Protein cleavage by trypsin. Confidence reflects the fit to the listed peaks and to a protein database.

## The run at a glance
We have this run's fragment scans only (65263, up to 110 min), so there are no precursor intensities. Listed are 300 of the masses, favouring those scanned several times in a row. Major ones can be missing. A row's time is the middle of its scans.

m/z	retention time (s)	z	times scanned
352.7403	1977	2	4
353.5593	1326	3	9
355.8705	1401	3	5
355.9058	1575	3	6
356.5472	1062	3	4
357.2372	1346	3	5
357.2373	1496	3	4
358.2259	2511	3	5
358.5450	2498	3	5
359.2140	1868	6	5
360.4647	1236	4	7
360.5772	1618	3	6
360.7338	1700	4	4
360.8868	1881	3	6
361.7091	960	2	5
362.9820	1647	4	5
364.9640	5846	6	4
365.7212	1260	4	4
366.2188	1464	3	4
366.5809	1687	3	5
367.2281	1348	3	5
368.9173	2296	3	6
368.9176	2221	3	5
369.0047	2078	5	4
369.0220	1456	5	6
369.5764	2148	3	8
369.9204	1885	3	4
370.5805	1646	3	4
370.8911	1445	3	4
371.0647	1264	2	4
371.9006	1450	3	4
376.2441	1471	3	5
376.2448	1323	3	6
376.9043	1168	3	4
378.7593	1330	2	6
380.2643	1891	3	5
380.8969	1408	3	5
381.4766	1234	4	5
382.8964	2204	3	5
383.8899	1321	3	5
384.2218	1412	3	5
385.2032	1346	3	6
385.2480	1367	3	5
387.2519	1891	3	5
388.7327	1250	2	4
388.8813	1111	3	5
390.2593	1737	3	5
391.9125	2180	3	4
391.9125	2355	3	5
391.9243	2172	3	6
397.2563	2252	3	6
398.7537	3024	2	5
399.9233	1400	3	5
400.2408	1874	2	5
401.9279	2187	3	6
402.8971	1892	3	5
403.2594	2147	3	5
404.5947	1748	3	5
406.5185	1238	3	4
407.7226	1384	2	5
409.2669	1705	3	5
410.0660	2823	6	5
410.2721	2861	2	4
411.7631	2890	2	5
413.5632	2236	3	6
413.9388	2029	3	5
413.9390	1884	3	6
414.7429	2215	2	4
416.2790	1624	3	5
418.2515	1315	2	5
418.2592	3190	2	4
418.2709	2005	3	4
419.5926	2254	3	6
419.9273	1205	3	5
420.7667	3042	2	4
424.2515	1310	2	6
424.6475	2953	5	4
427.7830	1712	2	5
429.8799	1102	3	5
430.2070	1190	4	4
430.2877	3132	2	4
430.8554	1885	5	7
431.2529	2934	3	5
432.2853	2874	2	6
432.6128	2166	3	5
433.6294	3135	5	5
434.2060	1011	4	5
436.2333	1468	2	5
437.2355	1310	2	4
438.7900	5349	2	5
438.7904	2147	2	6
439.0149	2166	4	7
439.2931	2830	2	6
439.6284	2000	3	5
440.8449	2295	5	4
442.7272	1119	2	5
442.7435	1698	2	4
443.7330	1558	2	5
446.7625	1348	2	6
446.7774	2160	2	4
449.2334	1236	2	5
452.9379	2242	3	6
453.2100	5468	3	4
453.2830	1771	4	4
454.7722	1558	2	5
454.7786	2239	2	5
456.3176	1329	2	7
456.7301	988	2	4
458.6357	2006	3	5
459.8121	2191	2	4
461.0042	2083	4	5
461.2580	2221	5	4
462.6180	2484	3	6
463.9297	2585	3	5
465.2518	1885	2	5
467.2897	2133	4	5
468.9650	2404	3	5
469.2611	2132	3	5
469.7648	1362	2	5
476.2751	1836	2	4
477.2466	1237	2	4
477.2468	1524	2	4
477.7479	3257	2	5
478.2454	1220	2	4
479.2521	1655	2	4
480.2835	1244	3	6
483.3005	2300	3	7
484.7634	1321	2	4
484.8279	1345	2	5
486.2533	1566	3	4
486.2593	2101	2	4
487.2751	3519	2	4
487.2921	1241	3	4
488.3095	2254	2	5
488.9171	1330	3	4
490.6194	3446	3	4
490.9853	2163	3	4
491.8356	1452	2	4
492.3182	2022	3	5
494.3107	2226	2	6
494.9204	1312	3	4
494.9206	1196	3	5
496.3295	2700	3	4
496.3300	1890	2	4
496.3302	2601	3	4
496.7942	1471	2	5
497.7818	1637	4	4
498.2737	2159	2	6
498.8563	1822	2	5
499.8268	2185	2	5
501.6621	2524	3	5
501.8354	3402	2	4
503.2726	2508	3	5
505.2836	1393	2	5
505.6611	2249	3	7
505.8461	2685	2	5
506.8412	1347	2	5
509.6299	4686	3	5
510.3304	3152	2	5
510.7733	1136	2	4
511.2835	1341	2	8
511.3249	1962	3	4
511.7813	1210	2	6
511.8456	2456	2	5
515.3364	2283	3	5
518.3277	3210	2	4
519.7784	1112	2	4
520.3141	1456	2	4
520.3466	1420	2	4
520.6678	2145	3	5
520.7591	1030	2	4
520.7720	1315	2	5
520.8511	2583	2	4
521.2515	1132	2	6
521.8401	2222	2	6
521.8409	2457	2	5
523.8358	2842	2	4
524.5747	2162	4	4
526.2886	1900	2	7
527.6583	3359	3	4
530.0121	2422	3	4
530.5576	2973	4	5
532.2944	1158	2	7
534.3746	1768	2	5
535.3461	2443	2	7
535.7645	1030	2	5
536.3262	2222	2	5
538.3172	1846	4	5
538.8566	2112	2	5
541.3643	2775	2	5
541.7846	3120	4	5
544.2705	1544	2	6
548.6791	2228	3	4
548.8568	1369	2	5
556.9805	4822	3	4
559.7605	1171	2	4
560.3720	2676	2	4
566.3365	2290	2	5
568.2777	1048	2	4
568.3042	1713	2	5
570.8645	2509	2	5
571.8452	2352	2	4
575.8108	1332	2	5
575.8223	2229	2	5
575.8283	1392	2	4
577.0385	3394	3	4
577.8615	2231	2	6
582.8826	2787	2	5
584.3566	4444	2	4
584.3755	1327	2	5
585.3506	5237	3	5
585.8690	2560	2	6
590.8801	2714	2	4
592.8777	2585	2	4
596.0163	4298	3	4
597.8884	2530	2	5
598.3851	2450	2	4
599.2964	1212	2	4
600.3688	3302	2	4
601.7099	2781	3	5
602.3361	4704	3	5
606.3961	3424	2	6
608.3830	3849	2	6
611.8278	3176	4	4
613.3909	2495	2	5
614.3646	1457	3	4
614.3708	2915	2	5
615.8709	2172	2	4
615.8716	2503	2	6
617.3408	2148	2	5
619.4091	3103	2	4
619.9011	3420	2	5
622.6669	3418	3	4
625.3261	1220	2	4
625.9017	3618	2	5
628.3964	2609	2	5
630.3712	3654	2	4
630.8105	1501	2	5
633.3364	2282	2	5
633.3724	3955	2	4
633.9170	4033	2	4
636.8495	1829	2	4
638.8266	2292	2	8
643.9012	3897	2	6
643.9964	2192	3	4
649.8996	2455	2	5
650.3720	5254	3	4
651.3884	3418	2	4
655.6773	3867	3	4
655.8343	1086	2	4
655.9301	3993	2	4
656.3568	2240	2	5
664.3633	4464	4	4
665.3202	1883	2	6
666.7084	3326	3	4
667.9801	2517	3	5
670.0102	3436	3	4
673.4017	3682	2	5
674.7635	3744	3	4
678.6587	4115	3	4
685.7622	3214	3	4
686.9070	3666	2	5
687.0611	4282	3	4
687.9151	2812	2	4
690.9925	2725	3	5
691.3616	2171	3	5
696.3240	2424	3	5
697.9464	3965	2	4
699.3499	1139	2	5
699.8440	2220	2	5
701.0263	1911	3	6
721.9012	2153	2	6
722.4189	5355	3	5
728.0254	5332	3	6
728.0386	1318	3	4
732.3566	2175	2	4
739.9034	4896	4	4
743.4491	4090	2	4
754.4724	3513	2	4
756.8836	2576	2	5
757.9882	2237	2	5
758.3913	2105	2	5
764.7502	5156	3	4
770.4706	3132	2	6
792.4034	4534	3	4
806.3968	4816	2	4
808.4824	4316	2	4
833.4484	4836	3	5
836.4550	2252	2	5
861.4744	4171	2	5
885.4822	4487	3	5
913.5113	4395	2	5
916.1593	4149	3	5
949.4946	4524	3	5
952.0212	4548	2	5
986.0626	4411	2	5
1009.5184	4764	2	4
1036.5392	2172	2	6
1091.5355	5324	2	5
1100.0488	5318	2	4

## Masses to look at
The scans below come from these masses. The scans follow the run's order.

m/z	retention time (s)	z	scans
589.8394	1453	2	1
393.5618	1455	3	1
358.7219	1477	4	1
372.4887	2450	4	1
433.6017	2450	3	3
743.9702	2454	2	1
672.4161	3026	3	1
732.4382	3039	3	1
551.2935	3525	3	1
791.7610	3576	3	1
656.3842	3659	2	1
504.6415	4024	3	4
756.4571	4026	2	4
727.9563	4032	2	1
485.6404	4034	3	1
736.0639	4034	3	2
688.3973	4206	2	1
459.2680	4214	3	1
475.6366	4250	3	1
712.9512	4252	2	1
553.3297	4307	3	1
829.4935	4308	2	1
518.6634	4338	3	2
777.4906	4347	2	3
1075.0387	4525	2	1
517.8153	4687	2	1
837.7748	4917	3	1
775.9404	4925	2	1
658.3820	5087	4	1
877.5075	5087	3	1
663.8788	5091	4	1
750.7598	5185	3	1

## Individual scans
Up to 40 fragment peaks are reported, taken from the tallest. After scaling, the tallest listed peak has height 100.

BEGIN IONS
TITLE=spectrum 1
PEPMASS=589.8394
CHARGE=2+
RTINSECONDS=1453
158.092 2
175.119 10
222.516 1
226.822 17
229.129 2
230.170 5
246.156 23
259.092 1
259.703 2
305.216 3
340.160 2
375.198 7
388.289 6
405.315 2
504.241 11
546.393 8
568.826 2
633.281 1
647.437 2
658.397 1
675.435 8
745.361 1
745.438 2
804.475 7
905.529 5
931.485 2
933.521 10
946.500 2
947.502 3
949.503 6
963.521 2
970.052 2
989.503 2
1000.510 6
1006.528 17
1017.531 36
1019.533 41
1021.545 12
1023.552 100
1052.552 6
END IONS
Peaks accounted for: 175.119 y1 +R; 246.156 y2 +A; 375.198 y3 +E; 504.241 y4 +E; 633.281 y5 +E; 546.393 b2 +K[TMTpro]L; 675.435 b3 +E; 804.475 b4 +E; 933.521 b5 +E; 158.092 y1-NH3; 229.129 y2-NH3; 405.315 a1; 647.437 a3; 905.529 a5; 305.216 cleaved tag
Potential peptides:
#1 K[TMTpro]LEEEAR, probability 60%
#2 [TMTpro]-KLEEEAR, probability 25%

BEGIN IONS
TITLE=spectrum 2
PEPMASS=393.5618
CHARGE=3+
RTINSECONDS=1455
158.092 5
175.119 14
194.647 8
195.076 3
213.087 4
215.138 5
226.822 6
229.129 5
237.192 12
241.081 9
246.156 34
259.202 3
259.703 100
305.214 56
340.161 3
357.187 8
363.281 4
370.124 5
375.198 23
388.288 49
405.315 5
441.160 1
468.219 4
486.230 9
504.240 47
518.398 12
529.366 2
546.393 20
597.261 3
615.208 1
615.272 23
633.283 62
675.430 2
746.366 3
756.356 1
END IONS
Peaks accounted for: 175.119 y1 +R; 246.156 y2 +A; 375.198 y3 +E; 504.240 y4 +E; 633.283 y5 +E; 746.366 y6 +L; 546.393 b2 +K[TMTpro]L; 675.430 b3 +E; 158.092 y1-NH3; 229.129 y2-NH3; 357.187 y3-H2O; 486.230 y4-H2O; 615.272 y5-H2O; 529.366 b2-NH3; 405.315 a1; 518.398 a2; 305.214 cleaved tag
Potential peptides:
#1 K[TMTpro]LEEEAR, probability 95%

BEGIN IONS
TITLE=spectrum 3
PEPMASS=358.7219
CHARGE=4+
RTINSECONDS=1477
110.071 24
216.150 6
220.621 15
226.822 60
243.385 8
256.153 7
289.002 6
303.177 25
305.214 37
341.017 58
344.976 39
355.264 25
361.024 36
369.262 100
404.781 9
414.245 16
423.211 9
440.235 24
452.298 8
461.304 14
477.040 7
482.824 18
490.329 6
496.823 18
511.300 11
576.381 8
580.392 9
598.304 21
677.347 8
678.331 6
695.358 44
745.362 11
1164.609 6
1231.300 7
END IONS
Peaks accounted for: 303.177 y2 +QR; 440.235 y3 +H; 220.621 y3^2; 598.304 y5 +SA; 695.358 y6 +P; 369.262 b1^2 +[TMTpro]-K[TMTpro]; 461.304 b3^2 +PS; 496.823 b4^2 +A; 423.211 y3-NH3; 677.347 y6-H2O; 678.331 y6-NH3; 452.298 b3-H2O^2; 110.071 immonium H; 305.214 cleaved tag
Potential peptides:
#1 [TMTpro]-K[TMTpro]PSAHQR, probability 99%

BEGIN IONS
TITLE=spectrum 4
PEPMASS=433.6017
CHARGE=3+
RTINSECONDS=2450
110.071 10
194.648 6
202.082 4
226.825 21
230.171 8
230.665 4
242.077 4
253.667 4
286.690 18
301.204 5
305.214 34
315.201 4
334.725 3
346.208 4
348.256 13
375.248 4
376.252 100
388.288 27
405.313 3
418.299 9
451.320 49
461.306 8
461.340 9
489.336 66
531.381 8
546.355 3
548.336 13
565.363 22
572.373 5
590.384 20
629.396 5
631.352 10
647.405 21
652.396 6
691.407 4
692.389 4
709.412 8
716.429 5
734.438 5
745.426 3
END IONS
Peaks accounted for: 451.320 y1 +K[TMTpro]; 565.363 y2 +N; 652.396 y3 +S; 709.412 y4 +G; 376.252 b1 +[TMTpro]-A; 489.336 b2 +I; 590.384 b3 +T; 647.405 b4 +G; 734.438 b5 +S; 548.336 y2-NH3; 691.407 y4-H2O; 692.389 y4-NH3; 346.208 y4-H2O^2; 572.373 b3-H2O; 629.396 b4-H2O; 716.429 b5-H2O; 348.256 a1; 461.340 a2; 202.082 int. SN; 305.214 cleaved tag
Potential peptides:
#1 [TMTpro]-AITGSNK[TMTpro], probability 99%

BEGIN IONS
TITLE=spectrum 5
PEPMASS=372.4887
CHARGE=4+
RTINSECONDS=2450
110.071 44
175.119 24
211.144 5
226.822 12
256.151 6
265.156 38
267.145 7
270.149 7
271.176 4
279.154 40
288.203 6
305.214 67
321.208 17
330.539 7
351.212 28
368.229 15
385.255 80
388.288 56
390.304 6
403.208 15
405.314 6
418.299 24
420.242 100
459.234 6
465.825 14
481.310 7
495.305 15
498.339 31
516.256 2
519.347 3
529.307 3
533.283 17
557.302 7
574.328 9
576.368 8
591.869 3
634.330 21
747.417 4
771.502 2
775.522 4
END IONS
Peaks accounted for: 175.119 y1 +R; 288.203 y2 +I; 385.255 y3 +P; 498.339 y4 +L; 465.825 y5^2 +K[TMTpro]; 420.242 b1 +[TMTpro]-D; 557.302 b2 +H; 279.154 b2^2; 495.305 b3^2 +K[TMTpro]; 330.539 b3^3; 271.176 y2-NH3; 481.310 y4-NH3; 270.149 b2-H2O^2; 529.307 a2; 211.144 int. LP; 110.071 immonium H; 305.214 cleaved tag
Potential peptides:
#1 [TMTpro]-DHK[TMTpro]LPIR, probability 99%

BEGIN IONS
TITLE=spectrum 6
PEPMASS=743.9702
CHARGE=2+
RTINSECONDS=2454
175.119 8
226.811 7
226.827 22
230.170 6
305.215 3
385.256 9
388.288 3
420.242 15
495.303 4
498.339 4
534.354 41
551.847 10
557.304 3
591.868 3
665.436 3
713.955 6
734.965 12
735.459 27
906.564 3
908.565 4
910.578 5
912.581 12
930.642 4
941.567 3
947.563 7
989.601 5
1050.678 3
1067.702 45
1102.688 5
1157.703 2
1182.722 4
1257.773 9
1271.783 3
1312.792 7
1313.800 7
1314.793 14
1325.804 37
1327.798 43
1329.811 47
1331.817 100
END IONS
Same neutral mass as scan 5, in a different charge state and at about the same time. Recurring here: that scan's b1, b2, y1, y3 and y4.
Peaks accounted for: 175.119 y1 +R; 385.256 y3 +PI; 498.339 y4 +L; 930.642 y5 +K[TMTpro]; 1067.702 y6 +H; 534.354 y6^2; 420.242 b1 +[TMTpro]-D; 557.304 b2 +H; 989.601 b3 +K[TMTpro]; 1102.688 b4 +L; 551.847 b4^2; 1050.678 y6-NH3; 1182.722 b5-NH3; 734.965 precursor-H2O^2; 735.459 precursor-NH3^2; 305.215 cleaved tag
Potential peptides:
#1 [TMTpro]-DHK[TMTpro]LPIR, probability 99%

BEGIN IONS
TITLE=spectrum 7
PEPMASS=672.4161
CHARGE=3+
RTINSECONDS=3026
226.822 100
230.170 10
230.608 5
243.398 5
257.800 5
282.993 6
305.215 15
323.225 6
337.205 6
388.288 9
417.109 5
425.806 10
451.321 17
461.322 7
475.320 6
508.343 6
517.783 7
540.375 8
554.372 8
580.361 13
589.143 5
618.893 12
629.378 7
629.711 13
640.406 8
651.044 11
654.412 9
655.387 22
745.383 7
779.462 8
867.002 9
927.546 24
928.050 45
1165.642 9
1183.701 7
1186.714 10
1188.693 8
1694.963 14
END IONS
Peaks accounted for: 451.321 y1 +K[TMTpro]; 580.361 y2 +E; 779.462 y4 +AQ; 1165.642 y8; 425.806 b2^2 +[TMTpro]-K[TMTpro]I; 461.322 b3^2 +A; 554.372 b5^2 +SV; 618.893 b6^2 +E; 654.412 b7^2 +A; 305.215 cleaved tag
Potential peptides:
#1 [TMTpro]-K[TMTpro]IASVEAQEK[TMTpro], probability 99%

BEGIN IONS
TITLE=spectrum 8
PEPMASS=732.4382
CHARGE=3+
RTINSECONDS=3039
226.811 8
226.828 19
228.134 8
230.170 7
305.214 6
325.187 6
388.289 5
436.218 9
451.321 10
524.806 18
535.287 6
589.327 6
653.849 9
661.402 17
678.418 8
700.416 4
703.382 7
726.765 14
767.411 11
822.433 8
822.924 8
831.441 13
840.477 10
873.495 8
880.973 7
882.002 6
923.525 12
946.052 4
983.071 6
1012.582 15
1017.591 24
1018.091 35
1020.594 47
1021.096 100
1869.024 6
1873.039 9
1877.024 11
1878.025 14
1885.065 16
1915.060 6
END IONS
Peaks accounted for: 451.321 y1 +K[TMTpro]; 840.477 y4 +PYE; 923.525 b5; 678.418 b6^2 +K[TMTpro]; 726.765 precursor-NH3^3; 305.214 cleaved tag
Potential peptides:
#1 [TMTpro]-RYGIEK[TMTpro]PYEK[TMTpro], probability 90%

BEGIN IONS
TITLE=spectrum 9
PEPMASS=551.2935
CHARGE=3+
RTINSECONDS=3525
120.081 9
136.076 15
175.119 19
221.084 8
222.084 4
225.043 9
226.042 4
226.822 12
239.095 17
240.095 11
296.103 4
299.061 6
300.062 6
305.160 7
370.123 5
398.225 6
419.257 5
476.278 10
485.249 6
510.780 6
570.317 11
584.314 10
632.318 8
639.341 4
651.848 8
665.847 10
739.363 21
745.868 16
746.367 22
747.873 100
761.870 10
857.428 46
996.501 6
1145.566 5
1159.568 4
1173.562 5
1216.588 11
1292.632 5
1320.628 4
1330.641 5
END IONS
Peaks accounted for: 175.119 y1 +R; 485.249 y3 +YF; 632.318 y4 +F; 857.428 y6 +PQ; 419.257 b1 +[TMTpro]-N; 476.278 b2 +G; 639.341 b3 +Y; 398.225 b4^2 +R; 510.780 b6^2 +PQ; 584.314 b7^2 +F; 665.847 b8^2 +Y; 305.160 y2-NH3; 996.501 y7-NH3; 1159.568 y8-NH3; 1216.588 y9-NH3; 120.081 immonium F; 136.076 immonium Y
Potential peptides:
#1 [TMTpro]-NGYRPQFYFR, probability 99%

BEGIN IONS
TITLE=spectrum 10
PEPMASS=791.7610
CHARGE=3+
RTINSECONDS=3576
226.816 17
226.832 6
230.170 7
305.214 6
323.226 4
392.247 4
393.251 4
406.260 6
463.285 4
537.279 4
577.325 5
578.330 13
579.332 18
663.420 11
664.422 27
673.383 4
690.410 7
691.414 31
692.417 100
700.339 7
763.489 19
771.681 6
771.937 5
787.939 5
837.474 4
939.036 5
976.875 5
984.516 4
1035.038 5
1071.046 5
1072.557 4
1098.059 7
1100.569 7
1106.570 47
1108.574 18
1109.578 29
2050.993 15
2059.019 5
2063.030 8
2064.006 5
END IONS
Peaks accounted for: 537.279 y5; 700.339 y6 +Y; 673.383 y9^2 +K[TMTpro]NV; 984.516 y14^2; 406.260 b1 +[TMTpro]-T; 787.939 b8^2; 837.474 b9^2 +V; 305.214 cleaved tag
Potential peptides:
#1 [TMTpro]-TTYTQEK[TMTpro]NVYSAFGR, probability 90%

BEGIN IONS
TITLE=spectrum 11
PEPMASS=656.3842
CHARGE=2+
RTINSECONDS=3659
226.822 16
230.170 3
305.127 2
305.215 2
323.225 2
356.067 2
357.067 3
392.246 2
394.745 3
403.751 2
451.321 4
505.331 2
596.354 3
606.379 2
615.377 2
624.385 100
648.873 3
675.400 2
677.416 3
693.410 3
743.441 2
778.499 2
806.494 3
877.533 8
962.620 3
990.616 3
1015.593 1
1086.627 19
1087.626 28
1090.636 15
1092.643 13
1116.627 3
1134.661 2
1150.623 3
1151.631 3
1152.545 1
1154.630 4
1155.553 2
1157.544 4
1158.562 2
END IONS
Peaks accounted for: 392.246 b1 +[TMTpro]-S; 505.331 b2 +I; 606.379 b3 +T; 693.410 b4 +S; 806.494 b5 +L; 877.533 b6 +A; 990.616 b7 +I; 305.127 y2-NH3; 743.441 y7-CH4SO; 675.400 b4-H2O; 778.499 a5; 962.620 a7; 624.385 precursor-CH4SO^2; 305.215 cleaved tag
Potential peptides:
#1 [TMTpro]-SITSLAIM[Oxidation]R, probability 80%
#2 [TMTpro]-SITSLALM[Oxidation]R, probability 10%

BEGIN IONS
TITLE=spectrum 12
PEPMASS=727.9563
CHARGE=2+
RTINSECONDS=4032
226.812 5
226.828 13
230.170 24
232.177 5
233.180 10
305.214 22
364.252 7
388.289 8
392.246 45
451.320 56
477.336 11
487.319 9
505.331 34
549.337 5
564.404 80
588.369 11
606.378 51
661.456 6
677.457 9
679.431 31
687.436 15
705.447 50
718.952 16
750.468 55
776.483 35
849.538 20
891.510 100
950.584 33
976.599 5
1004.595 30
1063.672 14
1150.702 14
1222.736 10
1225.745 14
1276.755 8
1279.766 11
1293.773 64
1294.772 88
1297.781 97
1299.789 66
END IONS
Peaks accounted for: 451.320 y1 +K[TMTpro]; 564.404 y2 +L; 679.431 y3 +D; 750.468 y4 +A; 849.538 y5 +V; 950.584 y6 +T; 1063.672 y7 +I; 392.246 b1 +[TMTpro]-S; 505.331 b2 +I; 606.378 b3 +T; 705.447 b4 +V; 776.483 b5 +A; 891.510 b6 +D; 1004.595 b7 +L; 487.319 b2-H2O; 588.369 b3-H2O; 687.436 b4-H2O; 364.252 a1; 477.336 a2; 976.599 a7; 718.952 precursor-H2O^2; 305.214 cleaved tag
Potential peptides:
#1 [TMTpro]-SITVADLK[TMTpro], probability 99%

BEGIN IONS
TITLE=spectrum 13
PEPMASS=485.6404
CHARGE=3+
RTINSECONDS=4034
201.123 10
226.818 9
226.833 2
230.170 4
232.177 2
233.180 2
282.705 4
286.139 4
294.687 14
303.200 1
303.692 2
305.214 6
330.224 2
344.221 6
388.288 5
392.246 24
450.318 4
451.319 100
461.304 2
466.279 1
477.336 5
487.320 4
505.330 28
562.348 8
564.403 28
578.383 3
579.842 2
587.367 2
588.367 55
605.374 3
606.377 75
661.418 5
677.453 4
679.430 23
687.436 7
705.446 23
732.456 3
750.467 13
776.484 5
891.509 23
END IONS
The same neutral mass as scan 12, in a different charge state and at about the same time. The peaks in common include scan 12's b3, b4, b5, b6, y1, y2, y3 and y4.
Peaks accounted for: 451.319 y1 +K[TMTpro]; 564.403 y2 +L; 282.705 y2^2; 679.430 y3 +D; 750.467 y4 +A; 392.246 b1 +[TMTpro]-S; 505.330 b2 +I; 606.377 b3 +T; 705.446 b4 +V; 776.484 b5 +A; 891.509 b6 +D; 661.418 y3-H2O; 732.456 y4-H2O; 487.320 b2-H2O; 588.367 b3-H2O; 687.436 b4-H2O; 477.336 a2; 578.383 a3; 677.453 a4; 201.123 int. TV; 286.139 int. VAD; 305.214 cleaved tag
Potential peptides:
#1 [TMTpro]-SITVADLK[TMTpro], probability 99%

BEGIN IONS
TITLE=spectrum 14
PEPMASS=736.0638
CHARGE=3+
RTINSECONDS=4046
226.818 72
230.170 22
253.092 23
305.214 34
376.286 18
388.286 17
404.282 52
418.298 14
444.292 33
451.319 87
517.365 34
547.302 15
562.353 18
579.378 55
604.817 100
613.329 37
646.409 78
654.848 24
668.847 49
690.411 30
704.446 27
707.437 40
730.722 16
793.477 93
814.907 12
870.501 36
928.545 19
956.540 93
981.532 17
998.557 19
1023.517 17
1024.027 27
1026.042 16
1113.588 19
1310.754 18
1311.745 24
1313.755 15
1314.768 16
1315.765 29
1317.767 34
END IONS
Peaks accounted for: 451.319 y1 +K[TMTpro]; 579.378 y2 +Q; 707.437 y3 +Q; 870.501 y4 +Y; 998.557 y5 +Q; 1113.588 y6 +D; 404.282 b1 +[TMTpro]-V; 517.365 b2 +L; 646.409 b3 +E; 793.477 b4 +F; 956.540 b5 +Y; 547.302 b6^2 +H; 604.817 b7^2 +D; 668.847 b8^2 +Q; 562.353 y2-NH3; 690.411 y3-NH3; 981.532 y5-NH3; 376.286 a1; 928.545 a5; 253.092 int. HD; 305.214 cleaved tag
Potential peptides:
#1 [TMTpro]-VLEFYHDQYQQK[TMTpro], probability 99%

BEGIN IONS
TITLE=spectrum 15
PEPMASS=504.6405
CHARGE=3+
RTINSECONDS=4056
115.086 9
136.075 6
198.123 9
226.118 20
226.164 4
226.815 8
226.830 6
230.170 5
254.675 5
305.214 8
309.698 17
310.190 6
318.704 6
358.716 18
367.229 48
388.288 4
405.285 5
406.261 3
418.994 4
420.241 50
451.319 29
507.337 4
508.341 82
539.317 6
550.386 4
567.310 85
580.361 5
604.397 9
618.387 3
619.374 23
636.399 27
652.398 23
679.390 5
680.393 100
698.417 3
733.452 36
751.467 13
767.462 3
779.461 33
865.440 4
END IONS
Peaks accounted for: 451.319 y1 +K[TMTpro]; 226.164 y1^2; 508.341 y2 +G; 254.675 y2^2; 636.399 y3 +Q; 318.704 y3^2; 733.452 y4 +P; 367.229 y4^2; 420.241 b1 +[TMTpro]-N[Deamidated]; 567.310 b2 +F; 680.393 b3 +L; 779.461 b4 +V; 618.387 y3-H2O; 619.374 y3-NH3; 310.190 y3-NH3^2; 358.716 y4-NH3^2; 539.317 a2; 652.398 a3; 751.467 a4; 198.123 int. PQ-CO; 226.118 int. PQ; 305.214 cleaved tag
Potential peptides:
#1 [TMTpro]-N[Deamidated]FLVPQGK[TMTpro], probability 99%

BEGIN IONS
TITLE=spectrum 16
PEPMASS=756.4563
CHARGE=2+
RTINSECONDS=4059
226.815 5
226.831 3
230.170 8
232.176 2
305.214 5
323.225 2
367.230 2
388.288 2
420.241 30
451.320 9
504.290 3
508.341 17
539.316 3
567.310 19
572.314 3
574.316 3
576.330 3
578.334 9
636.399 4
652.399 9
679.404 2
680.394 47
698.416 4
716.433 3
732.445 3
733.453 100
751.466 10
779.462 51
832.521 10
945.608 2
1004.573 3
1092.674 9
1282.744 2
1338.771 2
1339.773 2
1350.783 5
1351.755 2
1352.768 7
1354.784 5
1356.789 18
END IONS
Same neutral mass as scan 15, at another charge and at about the same time. Shared peaks include that scan's b2, b3, b4, y1, y2, y3, y4 and y4^2.
Peaks accounted for: 451.320 y1 +K[TMTpro]; 508.341 y2 +G; 636.399 y3 +Q; 733.453 y4 +P; 367.230 y4^2; 832.521 y5 +V; 945.608 y6 +L; 1092.674 y7 +F; 420.241 b1 +[TMTpro]-N[Deamidated]; 567.310 b2 +F; 680.394 b3 +L; 779.462 b4 +V; 1004.573 b6 +PQ; 716.433 y4-NH3; 539.316 a2; 652.399 a3; 751.466 a4; 305.214 cleaved tag
Potential peptides:
#1 [TMTpro]-N[Deamidated]FLVPQGK[TMTpro], probability 99%

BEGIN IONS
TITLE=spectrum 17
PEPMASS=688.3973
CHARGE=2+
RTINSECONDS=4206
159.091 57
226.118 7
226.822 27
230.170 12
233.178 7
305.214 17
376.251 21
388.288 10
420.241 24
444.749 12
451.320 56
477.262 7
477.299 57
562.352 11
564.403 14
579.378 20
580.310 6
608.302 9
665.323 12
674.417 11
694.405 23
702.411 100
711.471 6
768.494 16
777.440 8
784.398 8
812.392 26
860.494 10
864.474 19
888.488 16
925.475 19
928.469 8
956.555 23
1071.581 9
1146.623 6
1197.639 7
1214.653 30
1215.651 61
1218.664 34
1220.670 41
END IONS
Peaks accounted for: 451.320 y1 +K[TMTpro]; 564.403 y2 +L; 711.471 y3 +F; 768.494 y4 +G; 956.555 y6 +GM; 420.241 b1 +[TMTpro]-D; 477.262 b2 +G; 608.302 b3 +M; 665.323 b4 +G; 812.392 b5 +F; 925.475 b6 +L; 580.310 a3; 784.398 a5; 305.214 cleaved tag
Potential peptides:
#1 [TMTpro]-DGMGFLK[TMTpro], probability 99%
Probable co-eluting peptide: [TMTpro]-ATPQWFVSM[Oxidation]DQK[TMTpro]/3 at m/z 688.04, with 477.299 b2; 579.378 y2; 694.405 y3; 702.411 b4; 888.488 b5; 928.469 y5

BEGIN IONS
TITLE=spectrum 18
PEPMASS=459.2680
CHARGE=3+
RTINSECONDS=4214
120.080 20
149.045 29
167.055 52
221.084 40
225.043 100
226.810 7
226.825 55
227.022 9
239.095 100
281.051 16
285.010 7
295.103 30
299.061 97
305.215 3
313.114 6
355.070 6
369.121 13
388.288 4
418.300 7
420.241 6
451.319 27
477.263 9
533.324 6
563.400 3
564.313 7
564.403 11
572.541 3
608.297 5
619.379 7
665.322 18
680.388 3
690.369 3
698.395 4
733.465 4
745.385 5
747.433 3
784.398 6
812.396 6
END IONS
Same neutral mass as scan 17, in a different charge state and at about the same time. Shared peaks include that scan's b1, b2, b3, b4, b5, y1 and y2.
Peaks accounted for: 451.319 y1 +K[TMTpro]; 564.403 y2 +L; 420.241 b1 +[TMTpro]-D; 477.263 b2 +G; 608.297 b3 +M; 665.322 b4 +G; 812.396 b5 +F; 784.398 a5; 120.080 immonium F; 305.215 cleaved tag
Potential peptides:
#1 [TMTpro]-DGMGFLK[TMTpro], probability 90%

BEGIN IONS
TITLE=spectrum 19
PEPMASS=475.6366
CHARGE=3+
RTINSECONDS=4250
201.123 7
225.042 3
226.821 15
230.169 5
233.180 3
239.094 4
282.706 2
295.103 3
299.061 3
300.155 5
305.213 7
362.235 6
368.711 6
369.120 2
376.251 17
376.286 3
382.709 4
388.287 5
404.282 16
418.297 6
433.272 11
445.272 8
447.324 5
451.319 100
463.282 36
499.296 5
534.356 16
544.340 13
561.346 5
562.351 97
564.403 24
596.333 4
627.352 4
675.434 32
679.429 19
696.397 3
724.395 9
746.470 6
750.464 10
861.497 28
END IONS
Peaks accounted for: 451.319 y1 +K[TMTpro]; 564.403 y2 +I; 282.706 y2^2; 679.429 y3 +D; 750.464 y4 +A; 376.251 b1 +[TMTpro]-A; 463.282 b2 +S; 562.351 b3 +V; 675.434 b4 +L; 746.470 b5 +A; 861.497 b6 +D; 445.272 b2-H2O; 544.340 b3-H2O; 534.356 a3; 300.155 int. LAD; 305.213 cleaved tag
Potential peptides:
#1 [TMTpro]-ASVLADIK[TMTpro], probability 99%

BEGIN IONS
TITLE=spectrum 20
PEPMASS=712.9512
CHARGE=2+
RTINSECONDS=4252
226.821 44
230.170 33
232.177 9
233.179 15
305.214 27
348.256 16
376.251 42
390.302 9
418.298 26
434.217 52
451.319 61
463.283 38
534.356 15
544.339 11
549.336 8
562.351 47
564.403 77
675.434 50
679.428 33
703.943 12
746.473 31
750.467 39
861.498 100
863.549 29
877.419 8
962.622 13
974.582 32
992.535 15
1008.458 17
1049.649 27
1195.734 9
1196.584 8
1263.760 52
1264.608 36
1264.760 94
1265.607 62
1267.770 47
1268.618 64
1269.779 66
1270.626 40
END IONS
Same neutral mass as scan 19, in a different charge state and at about the same time. The peaks in common include scan 19's b3, b4, b5, b6, y1, y2, y3 and y4.
Peaks accounted for: 451.319 y1 +K[TMTpro]; 564.403 y2 +I; 679.428 y3 +D; 750.467 y4 +A; 863.549 y5 +L; 962.622 y6 +V; 1049.649 y7 +S; 376.251 b1 +[TMTpro]-A; 463.283 b2 +S; 562.351 b3 +V; 675.434 b4 +L; 746.473 b5 +A; 861.498 b6 +D; 974.582 b7 +I; 544.339 b3-H2O; 348.256 a1; 534.356 a3; 703.943 precursor-H2O^2; 305.214 cleaved tag
Potential peptides:
#1 [TMTpro]-ASVLADIK[TMTpro], probability 99%
Probable co-eluting peptide: [TMTpro]-LMQSLDQMR/2 at m/z 713.38, with 434.217 y3; 549.336 b2; 877.419 y7; 992.535 b6; 1008.458 y8

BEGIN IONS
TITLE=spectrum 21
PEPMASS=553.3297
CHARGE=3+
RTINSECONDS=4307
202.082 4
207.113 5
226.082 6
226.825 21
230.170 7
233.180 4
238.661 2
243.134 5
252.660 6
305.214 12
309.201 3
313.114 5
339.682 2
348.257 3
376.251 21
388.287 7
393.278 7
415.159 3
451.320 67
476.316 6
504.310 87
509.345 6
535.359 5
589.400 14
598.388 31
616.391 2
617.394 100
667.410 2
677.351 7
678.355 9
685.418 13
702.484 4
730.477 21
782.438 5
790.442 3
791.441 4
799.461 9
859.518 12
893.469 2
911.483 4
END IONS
Peaks accounted for: 451.320 y1 +K[TMTpro]; 598.388 y2 +F; 685.418 y3 +S; 799.461 y4 +N; 376.251 b1 +[TMTpro]-A; 504.310 b2 +Q; 617.394 b3 +L; 730.477 b4 +L; 859.518 b5 +E; 667.410 y3-H2O; 782.438 y4-NH3; 911.483 y5-NH3; 348.257 a1; 476.316 a2; 589.400 a3; 702.484 a4; 202.082 int. NS; 243.134 int. LE; 305.214 cleaved tag
Potential peptides:
#1 [TMTpro]-AQLLENSFK[TMTpro], probability 99%

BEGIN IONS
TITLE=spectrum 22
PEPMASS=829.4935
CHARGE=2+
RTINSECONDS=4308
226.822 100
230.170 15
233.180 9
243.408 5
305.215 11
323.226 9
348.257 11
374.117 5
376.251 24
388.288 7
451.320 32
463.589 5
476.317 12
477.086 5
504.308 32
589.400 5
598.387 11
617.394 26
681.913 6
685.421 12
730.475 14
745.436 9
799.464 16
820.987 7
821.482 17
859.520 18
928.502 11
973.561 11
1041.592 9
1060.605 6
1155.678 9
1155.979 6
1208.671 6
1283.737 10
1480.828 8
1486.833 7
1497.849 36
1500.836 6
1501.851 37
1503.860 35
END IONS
The same neutral mass as scan 21, in a different charge state and at about the same time. Shared peaks include scan 21's b2, b3, b4, b5, y1, y2, y3 and y4.
Peaks accounted for: 451.320 y1 +K[TMTpro]; 598.387 y2 +F; 685.421 y3 +S; 799.464 y4 +N; 928.502 y5 +E; 1041.592 y6 +L; 376.251 b1 +[TMTpro]-A; 504.308 b2 +Q; 617.394 b3 +L; 730.475 b4 +L; 859.520 b5 +E; 973.561 b6 +N; 1060.605 b7 +S; 348.257 a1; 476.317 a2; 589.400 a3; 820.987 precursor-NH3^2; 305.215 cleaved tag
Potential peptides:
#1 [TMTpro]-AQLLENSFK[TMTpro], probability 99%

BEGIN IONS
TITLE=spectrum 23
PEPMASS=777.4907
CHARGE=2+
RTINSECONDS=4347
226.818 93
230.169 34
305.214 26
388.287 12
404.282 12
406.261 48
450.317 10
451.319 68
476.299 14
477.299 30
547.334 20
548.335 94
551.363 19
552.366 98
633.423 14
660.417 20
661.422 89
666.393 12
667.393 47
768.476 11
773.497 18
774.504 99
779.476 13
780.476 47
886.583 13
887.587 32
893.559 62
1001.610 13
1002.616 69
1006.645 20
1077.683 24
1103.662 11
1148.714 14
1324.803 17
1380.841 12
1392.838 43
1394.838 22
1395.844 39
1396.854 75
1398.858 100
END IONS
Peaks accounted for: 451.319 y1 +K[TMTpro]; 552.366 y2 +T; 667.393 y3 +D; 780.476 y4 +L; 893.559 y5 +L; 1006.645 y6 +I; 1077.683 y7 +A; 1148.714 y8 +A; 406.261 b1 +[TMTpro]-T; 477.299 b2 +A; 548.335 b3 +A; 661.422 b4 +I; 774.504 b5 +L; 887.587 b6 +L; 1002.616 b7 +D; 1103.662 b8 +T; 633.423 a4; 305.214 cleaved tag
Potential peptides:
#1 [TMTpro]-TAAILLDTK[TMTpro], probability 99%

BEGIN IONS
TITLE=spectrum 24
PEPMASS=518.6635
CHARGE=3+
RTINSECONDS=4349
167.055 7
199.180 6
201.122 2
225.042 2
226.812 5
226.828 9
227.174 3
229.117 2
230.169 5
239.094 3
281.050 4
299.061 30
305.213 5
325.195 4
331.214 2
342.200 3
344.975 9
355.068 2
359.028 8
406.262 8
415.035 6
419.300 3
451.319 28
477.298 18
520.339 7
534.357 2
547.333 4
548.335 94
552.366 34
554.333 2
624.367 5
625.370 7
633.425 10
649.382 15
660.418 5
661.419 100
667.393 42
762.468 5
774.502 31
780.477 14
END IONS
Same neutral mass as scan 23, in a different charge state and at about the same time. Recurring here: scan 23's b2, b3, b4, b5, y1, y2, y3 and y4.
Peaks accounted for: 451.319 y1 +K[TMTpro]; 552.366 y2 +T; 667.393 y3 +D; 780.477 y4 +L; 406.262 b1 +[TMTpro]-T; 477.298 b2 +A; 548.335 b3 +A; 661.419 b4 +I; 774.502 b5 +L; 534.357 y2-H2O; 649.382 y3-H2O; 325.195 y3-H2O^2; 762.468 y4-H2O; 520.339 a3; 633.425 a4; 199.180 int. IL-CO; 201.122 int. LD-CO; 227.174 int. IL; 229.117 int. LD; 342.200 int. LLD; 305.213 cleaved tag
Potential peptides:
#1 [TMTpro]-TAAILLDTK[TMTpro], probability 99%

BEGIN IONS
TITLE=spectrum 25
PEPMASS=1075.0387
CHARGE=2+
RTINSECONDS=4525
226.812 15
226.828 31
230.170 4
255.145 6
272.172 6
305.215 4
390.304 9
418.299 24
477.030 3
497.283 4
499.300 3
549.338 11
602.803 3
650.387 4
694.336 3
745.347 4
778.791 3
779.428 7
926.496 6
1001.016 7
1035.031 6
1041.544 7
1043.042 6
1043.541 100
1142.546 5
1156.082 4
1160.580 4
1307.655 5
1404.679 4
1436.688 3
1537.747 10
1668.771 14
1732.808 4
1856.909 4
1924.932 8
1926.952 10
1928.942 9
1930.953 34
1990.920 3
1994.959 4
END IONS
Peaks accounted for: 272.172 y2 +PR; 499.300 y4 +QV; 418.299 b1 +[TMTpro]-L; 549.338 b2 +M; 650.387 b3 +T; 779.428 b4 +E; 926.496 b5 +F; 1404.679 b9; 255.145 y2-NH3; 390.304 a1; 1043.042 precursor-CH4SO^2; 305.215 cleaved tag
Potential peptides:
#1 [TMTpro]-LMTEFNYNSVM[Oxidation]QVPR, probability 99%

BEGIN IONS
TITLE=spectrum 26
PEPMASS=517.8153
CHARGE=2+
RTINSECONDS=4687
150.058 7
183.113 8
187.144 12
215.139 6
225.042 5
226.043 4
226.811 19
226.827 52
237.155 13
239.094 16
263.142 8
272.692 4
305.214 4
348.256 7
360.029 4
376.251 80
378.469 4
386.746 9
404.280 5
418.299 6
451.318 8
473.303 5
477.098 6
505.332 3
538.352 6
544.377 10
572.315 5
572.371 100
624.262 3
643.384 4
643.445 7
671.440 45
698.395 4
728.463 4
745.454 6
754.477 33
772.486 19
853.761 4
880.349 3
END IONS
Peaks accounted for: -
Potential peptides: no reliable match

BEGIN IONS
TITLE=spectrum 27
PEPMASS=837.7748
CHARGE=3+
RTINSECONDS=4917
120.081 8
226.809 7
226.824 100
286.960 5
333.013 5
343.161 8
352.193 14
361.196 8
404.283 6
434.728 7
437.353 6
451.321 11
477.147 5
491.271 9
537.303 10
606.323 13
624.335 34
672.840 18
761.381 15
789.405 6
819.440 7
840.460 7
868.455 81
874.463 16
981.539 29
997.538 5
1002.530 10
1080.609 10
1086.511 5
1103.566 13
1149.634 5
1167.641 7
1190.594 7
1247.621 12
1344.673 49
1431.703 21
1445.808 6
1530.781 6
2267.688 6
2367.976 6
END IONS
Peaks accounted for: 761.381 y6; 874.463 y7 +I; 1002.530 y8 +Q; 1103.566 y9 +T; 1190.594 y10 +S; 1247.621 y11 +G; 1344.673 y12 +P; 672.840 y12^2; 1431.703 y13 +S; 1530.781 y14 +V; 537.303 b2 +[TMTpro]-MT; 624.335 b3 +S; 868.455 b5 +PF; 981.539 b6 +L; 1080.609 b7 +V; 1167.641 b8 +S; 606.323 b3-H2O; 1149.634 b8-H2O; 840.460 a5; 343.161 int. PGST; 120.081 immonium F
Potential peptides:
#1 [TMTpro]-MTSPFLVSPGSTQIQN[Deamidated]TIER, probability 50%
#2 [TMTpro]-MTSPFLVSPGSTQIQ[Deamidated]NTIER, probability 45%

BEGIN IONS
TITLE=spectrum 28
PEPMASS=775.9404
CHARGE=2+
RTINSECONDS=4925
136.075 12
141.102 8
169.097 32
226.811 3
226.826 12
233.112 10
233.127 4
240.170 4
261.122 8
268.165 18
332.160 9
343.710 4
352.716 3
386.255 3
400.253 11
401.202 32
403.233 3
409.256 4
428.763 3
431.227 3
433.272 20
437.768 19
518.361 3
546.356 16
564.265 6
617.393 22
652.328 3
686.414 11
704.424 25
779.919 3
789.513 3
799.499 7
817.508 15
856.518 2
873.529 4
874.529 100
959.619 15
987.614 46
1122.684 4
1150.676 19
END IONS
Peaks accounted for: 233.112 y2 +VD; 401.202 y4 +PA; 564.265 y5 +Y; 433.272 b1 +[TMTpro]-Q; 546.356 b2 +I; 617.393 b3 +A; 704.424 b4 +S; 817.508 b5 +L; 874.529 b6 +G; 987.614 b7 +I; 1150.676 b8 +Y; 686.414 b4-H2O; 799.499 b5-H2O; 856.518 b6-H2O; 518.361 a2; 789.513 a5; 959.619 a7; 1122.684 a8; 141.102 int. PA-CO; 169.097 int. PA; 233.127 int. YP-CO; 261.122 int. YP; 268.165 int. PAV; 332.160 int. YPA; 431.227 int. GIYP; 136.075 immonium Y
Potential peptides:
#1 [TMTpro]-QIASLGIYPAVD, probability 99%

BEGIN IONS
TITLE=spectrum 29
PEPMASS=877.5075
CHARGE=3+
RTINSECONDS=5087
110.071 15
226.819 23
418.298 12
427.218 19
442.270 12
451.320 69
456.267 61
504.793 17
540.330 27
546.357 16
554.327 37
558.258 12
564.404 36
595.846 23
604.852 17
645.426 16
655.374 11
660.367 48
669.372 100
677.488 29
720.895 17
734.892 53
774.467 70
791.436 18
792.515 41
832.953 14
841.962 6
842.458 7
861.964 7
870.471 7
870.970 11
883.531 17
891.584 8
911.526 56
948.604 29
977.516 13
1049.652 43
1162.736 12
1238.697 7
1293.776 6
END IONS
Peaks accounted for: 451.320 y1 +K[TMTpro]; 564.404 y2 +I; 677.488 y3 +L; 792.515 y4 +D; 891.584 y5 +V; 948.604 y6 +G; 1049.652 y7 +T; 1162.736 y8 +I; 1293.776 y9 +M; 418.298 b1 +[TMTpro]-I; 546.357 b2 +Q; 645.426 b3 +V; 774.467 b4 +E; 911.526 b5 +H; 456.267 b5^2; 504.793 b6^2 +P; 554.327 b7^2 +V; 604.852 b8^2 +T; 669.372 b9^2 +E; 734.892 b10^2 +M; 791.436 b11^2 +I; 841.962 b12^2 +T; 870.471 b13^2 +G; 977.516 b15^2 +VD; 595.846 b8-H2O^2; 660.367 b9-H2O^2; 832.953 b12-H2O^2; 861.964 b13-NH3^2; 883.531 a5; 427.218 int. PVTE; 558.258 int. PVTEM; 110.071 immonium H; 842.458 b12^2+i; 870.970 b13^2+i
Potential peptides:
#1 [TMTpro]-IQVEHPVTEMITGVDLIK[TMTpro], probability 99%

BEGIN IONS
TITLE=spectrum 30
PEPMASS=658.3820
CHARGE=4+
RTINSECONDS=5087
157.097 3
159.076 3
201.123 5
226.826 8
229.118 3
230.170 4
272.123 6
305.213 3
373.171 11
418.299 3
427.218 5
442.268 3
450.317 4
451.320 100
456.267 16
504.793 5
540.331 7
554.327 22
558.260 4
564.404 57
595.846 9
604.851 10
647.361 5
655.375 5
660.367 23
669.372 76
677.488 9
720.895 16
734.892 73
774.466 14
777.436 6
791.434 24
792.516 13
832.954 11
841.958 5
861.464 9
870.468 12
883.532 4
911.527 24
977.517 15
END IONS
The same neutral mass as scan 29, at another charge and at about the same time. Shared peaks include that scan's b11^2, b12^2, b13^2, b15^2, y1, y2, y3 and y4.
Peaks accounted for: 451.320 y1 +K[TMTpro]; 564.404 y2 +I; 677.488 y3 +L; 792.516 y4 +D; 418.299 b1 +[TMTpro]-I; 774.466 b4 +QVE; 911.527 b5 +H; 456.267 b5^2; 504.793 b6^2 +P; 554.327 b7^2 +V; 604.851 b8^2 +T; 669.372 b9^2 +E; 734.892 b10^2 +M; 791.434 b11^2 +I; 841.958 b12^2 +T; 870.468 b13^2 +G; 977.517 b15^2 +VD; 595.846 b8-H2O^2; 660.367 b9-H2O^2; 832.954 b12-H2O^2; 861.464 b13-H2O^2; 883.532 a5; 157.097 int. GV; 159.076 int. TG; 201.123 int. VT; 229.118 int. VE; 272.123 int. GVD; 373.171 int. TGVD; 427.218 int. PVTE; 558.260 int. PVTEM; 305.213 cleaved tag
Potential peptides:
#1 [TMTpro]-IQVEHPVTEMITGVDLIK[TMTpro], probability 99%

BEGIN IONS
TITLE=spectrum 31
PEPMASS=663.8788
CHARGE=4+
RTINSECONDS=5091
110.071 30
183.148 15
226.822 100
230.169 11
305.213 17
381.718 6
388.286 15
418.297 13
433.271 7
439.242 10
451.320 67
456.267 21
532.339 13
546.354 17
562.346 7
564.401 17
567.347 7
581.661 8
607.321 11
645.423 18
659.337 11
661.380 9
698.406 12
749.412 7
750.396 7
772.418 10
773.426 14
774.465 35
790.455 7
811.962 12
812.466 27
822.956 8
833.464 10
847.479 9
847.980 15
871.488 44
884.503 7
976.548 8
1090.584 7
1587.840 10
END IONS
Against scan 29, this peptide measures about 21.99 Da heavier. Recurring here: that scan's b1, b2, b3, b4, b5^2, y1 and y2.
Peaks accounted for: 451.320 y1 +K[TMTpro]; 564.401 y2 +I; 773.426 y11^2; 822.956 y12^2 +V; 871.488 y13^2 +P; 418.297 b1 +[TMTpro]-I; 546.354 b2 +Q; 645.423 b3 +V; 774.465 b4 +E; 456.267 b5^2 +H; 110.071 immonium H; 305.213 cleaved tag
Potential peptides:
#1 [TMTpro]-IQVEHPVTEMITGVDLIK[TMTpro] with a sodium ion in place of a proton (+21.982 Da); the site is not settled, probability 90%

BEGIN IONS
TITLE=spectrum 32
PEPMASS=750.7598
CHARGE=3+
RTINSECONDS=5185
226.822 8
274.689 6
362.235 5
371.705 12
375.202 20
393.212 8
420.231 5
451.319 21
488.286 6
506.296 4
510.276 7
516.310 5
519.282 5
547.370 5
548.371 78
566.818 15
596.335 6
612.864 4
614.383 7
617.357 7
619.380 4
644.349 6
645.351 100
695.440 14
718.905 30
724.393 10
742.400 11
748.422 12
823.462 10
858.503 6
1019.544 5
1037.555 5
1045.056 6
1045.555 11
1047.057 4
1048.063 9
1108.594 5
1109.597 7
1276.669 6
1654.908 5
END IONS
Peaks accounted for: 451.319 y1 +K[TMTpro]; 548.371 y2 +P; 274.689 y2^2; 695.440 y3 +F; 858.503 y4 +Y; 362.235 b1 +[TMTpro]-G; 516.310 b3 +PG; 645.351 b4 +E; 742.400 b5 +P; 1037.555 b8 +PPT; 724.393 b5-H2O; 1019.544 b8-H2O; 617.357 a4; 393.212 int. PPPT; 506.296 int. PPPTL; 519.282 int. LLEY; 619.380 int. PPPTLL
Potential peptides:
#1 [TMTpro]-GPGEPPPTLLEYFPK[TMTpro], probability 99%

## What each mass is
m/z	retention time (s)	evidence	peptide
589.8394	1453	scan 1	K[TMTpro]LEEEAR (site uncertain)
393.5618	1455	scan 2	K[TMTpro]LEEEAR
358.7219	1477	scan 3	[TMTpro]-K[TMTpro]PSAHQR
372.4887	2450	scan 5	[TMTpro]-DHK[TMTpro]LPIR
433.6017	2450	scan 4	[TMTpro]-AITGSNK[TMTpro]
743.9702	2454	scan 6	[TMTpro]-DHK[TMTpro]LPIR
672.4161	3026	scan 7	[TMTpro]-K[TMTpro]IASVEAQEK[TMTpro]
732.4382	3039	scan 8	[TMTpro]-RYGIEK[TMTpro]PYEK[TMTpro]
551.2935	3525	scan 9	[TMTpro]-NGYRPQFYFR
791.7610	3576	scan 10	[TMTpro]-TTYTQEK[TMTpro]NVYSAFGR
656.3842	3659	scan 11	[TMTpro]-SITSLAIM[Oxidation]R (I or L uncertain)
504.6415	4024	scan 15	[TMTpro]-N[Deamidated]FLVPQGK[TMTpro]
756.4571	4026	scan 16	[TMTpro]-N[Deamidated]FLVPQGK[TMTpro]
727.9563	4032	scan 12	[TMTpro]-SITVADLK[TMTpro]
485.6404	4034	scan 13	[TMTpro]-SITVADLK[TMTpro]
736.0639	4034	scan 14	[TMTpro]-VLEFYHDQYQQK[TMTpro]
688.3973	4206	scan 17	[TMTpro]-DGMGFLK[TMTpro]
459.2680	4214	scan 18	[TMTpro]-DGMGFLK[TMTpro]
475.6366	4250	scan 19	[TMTpro]-ASVLADIK[TMTpro]
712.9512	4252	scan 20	[TMTpro]-ASVLADIK[TMTpro]
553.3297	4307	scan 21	[TMTpro]-AQLLENSFK[TMTpro]
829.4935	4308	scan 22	[TMTpro]-AQLLENSFK[TMTpro]
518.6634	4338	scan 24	[TMTpro]-TAAILLDTK[TMTpro]
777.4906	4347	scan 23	[TMTpro]-TAAILLDTK[TMTpro]
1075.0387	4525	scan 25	[TMTpro]-LMTEFNYNSVM[Oxidation]QVPR
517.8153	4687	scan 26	unknown
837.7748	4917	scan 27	[TMTpro]-MTSPFLVSPGSTQIQN[Deamidated]TIER (site uncertain)
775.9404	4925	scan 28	[TMTpro]-QIASLGIYPAVD
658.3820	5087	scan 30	[TMTpro]-IQVEHPVTEMITGVDLIK[TMTpro]
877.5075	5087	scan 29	[TMTpro]-IQVEHPVTEMITGVDLIK[TMTpro]
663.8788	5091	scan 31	[TMTpro]-IQVEHPVTEMITGVDLIK[TMTpro] with a sodium ion in place of a proton (+21.982 Da) (unlocalised)
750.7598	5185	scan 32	[TMTpro]-GPGEPPPTLLEYFPK[TMTpro]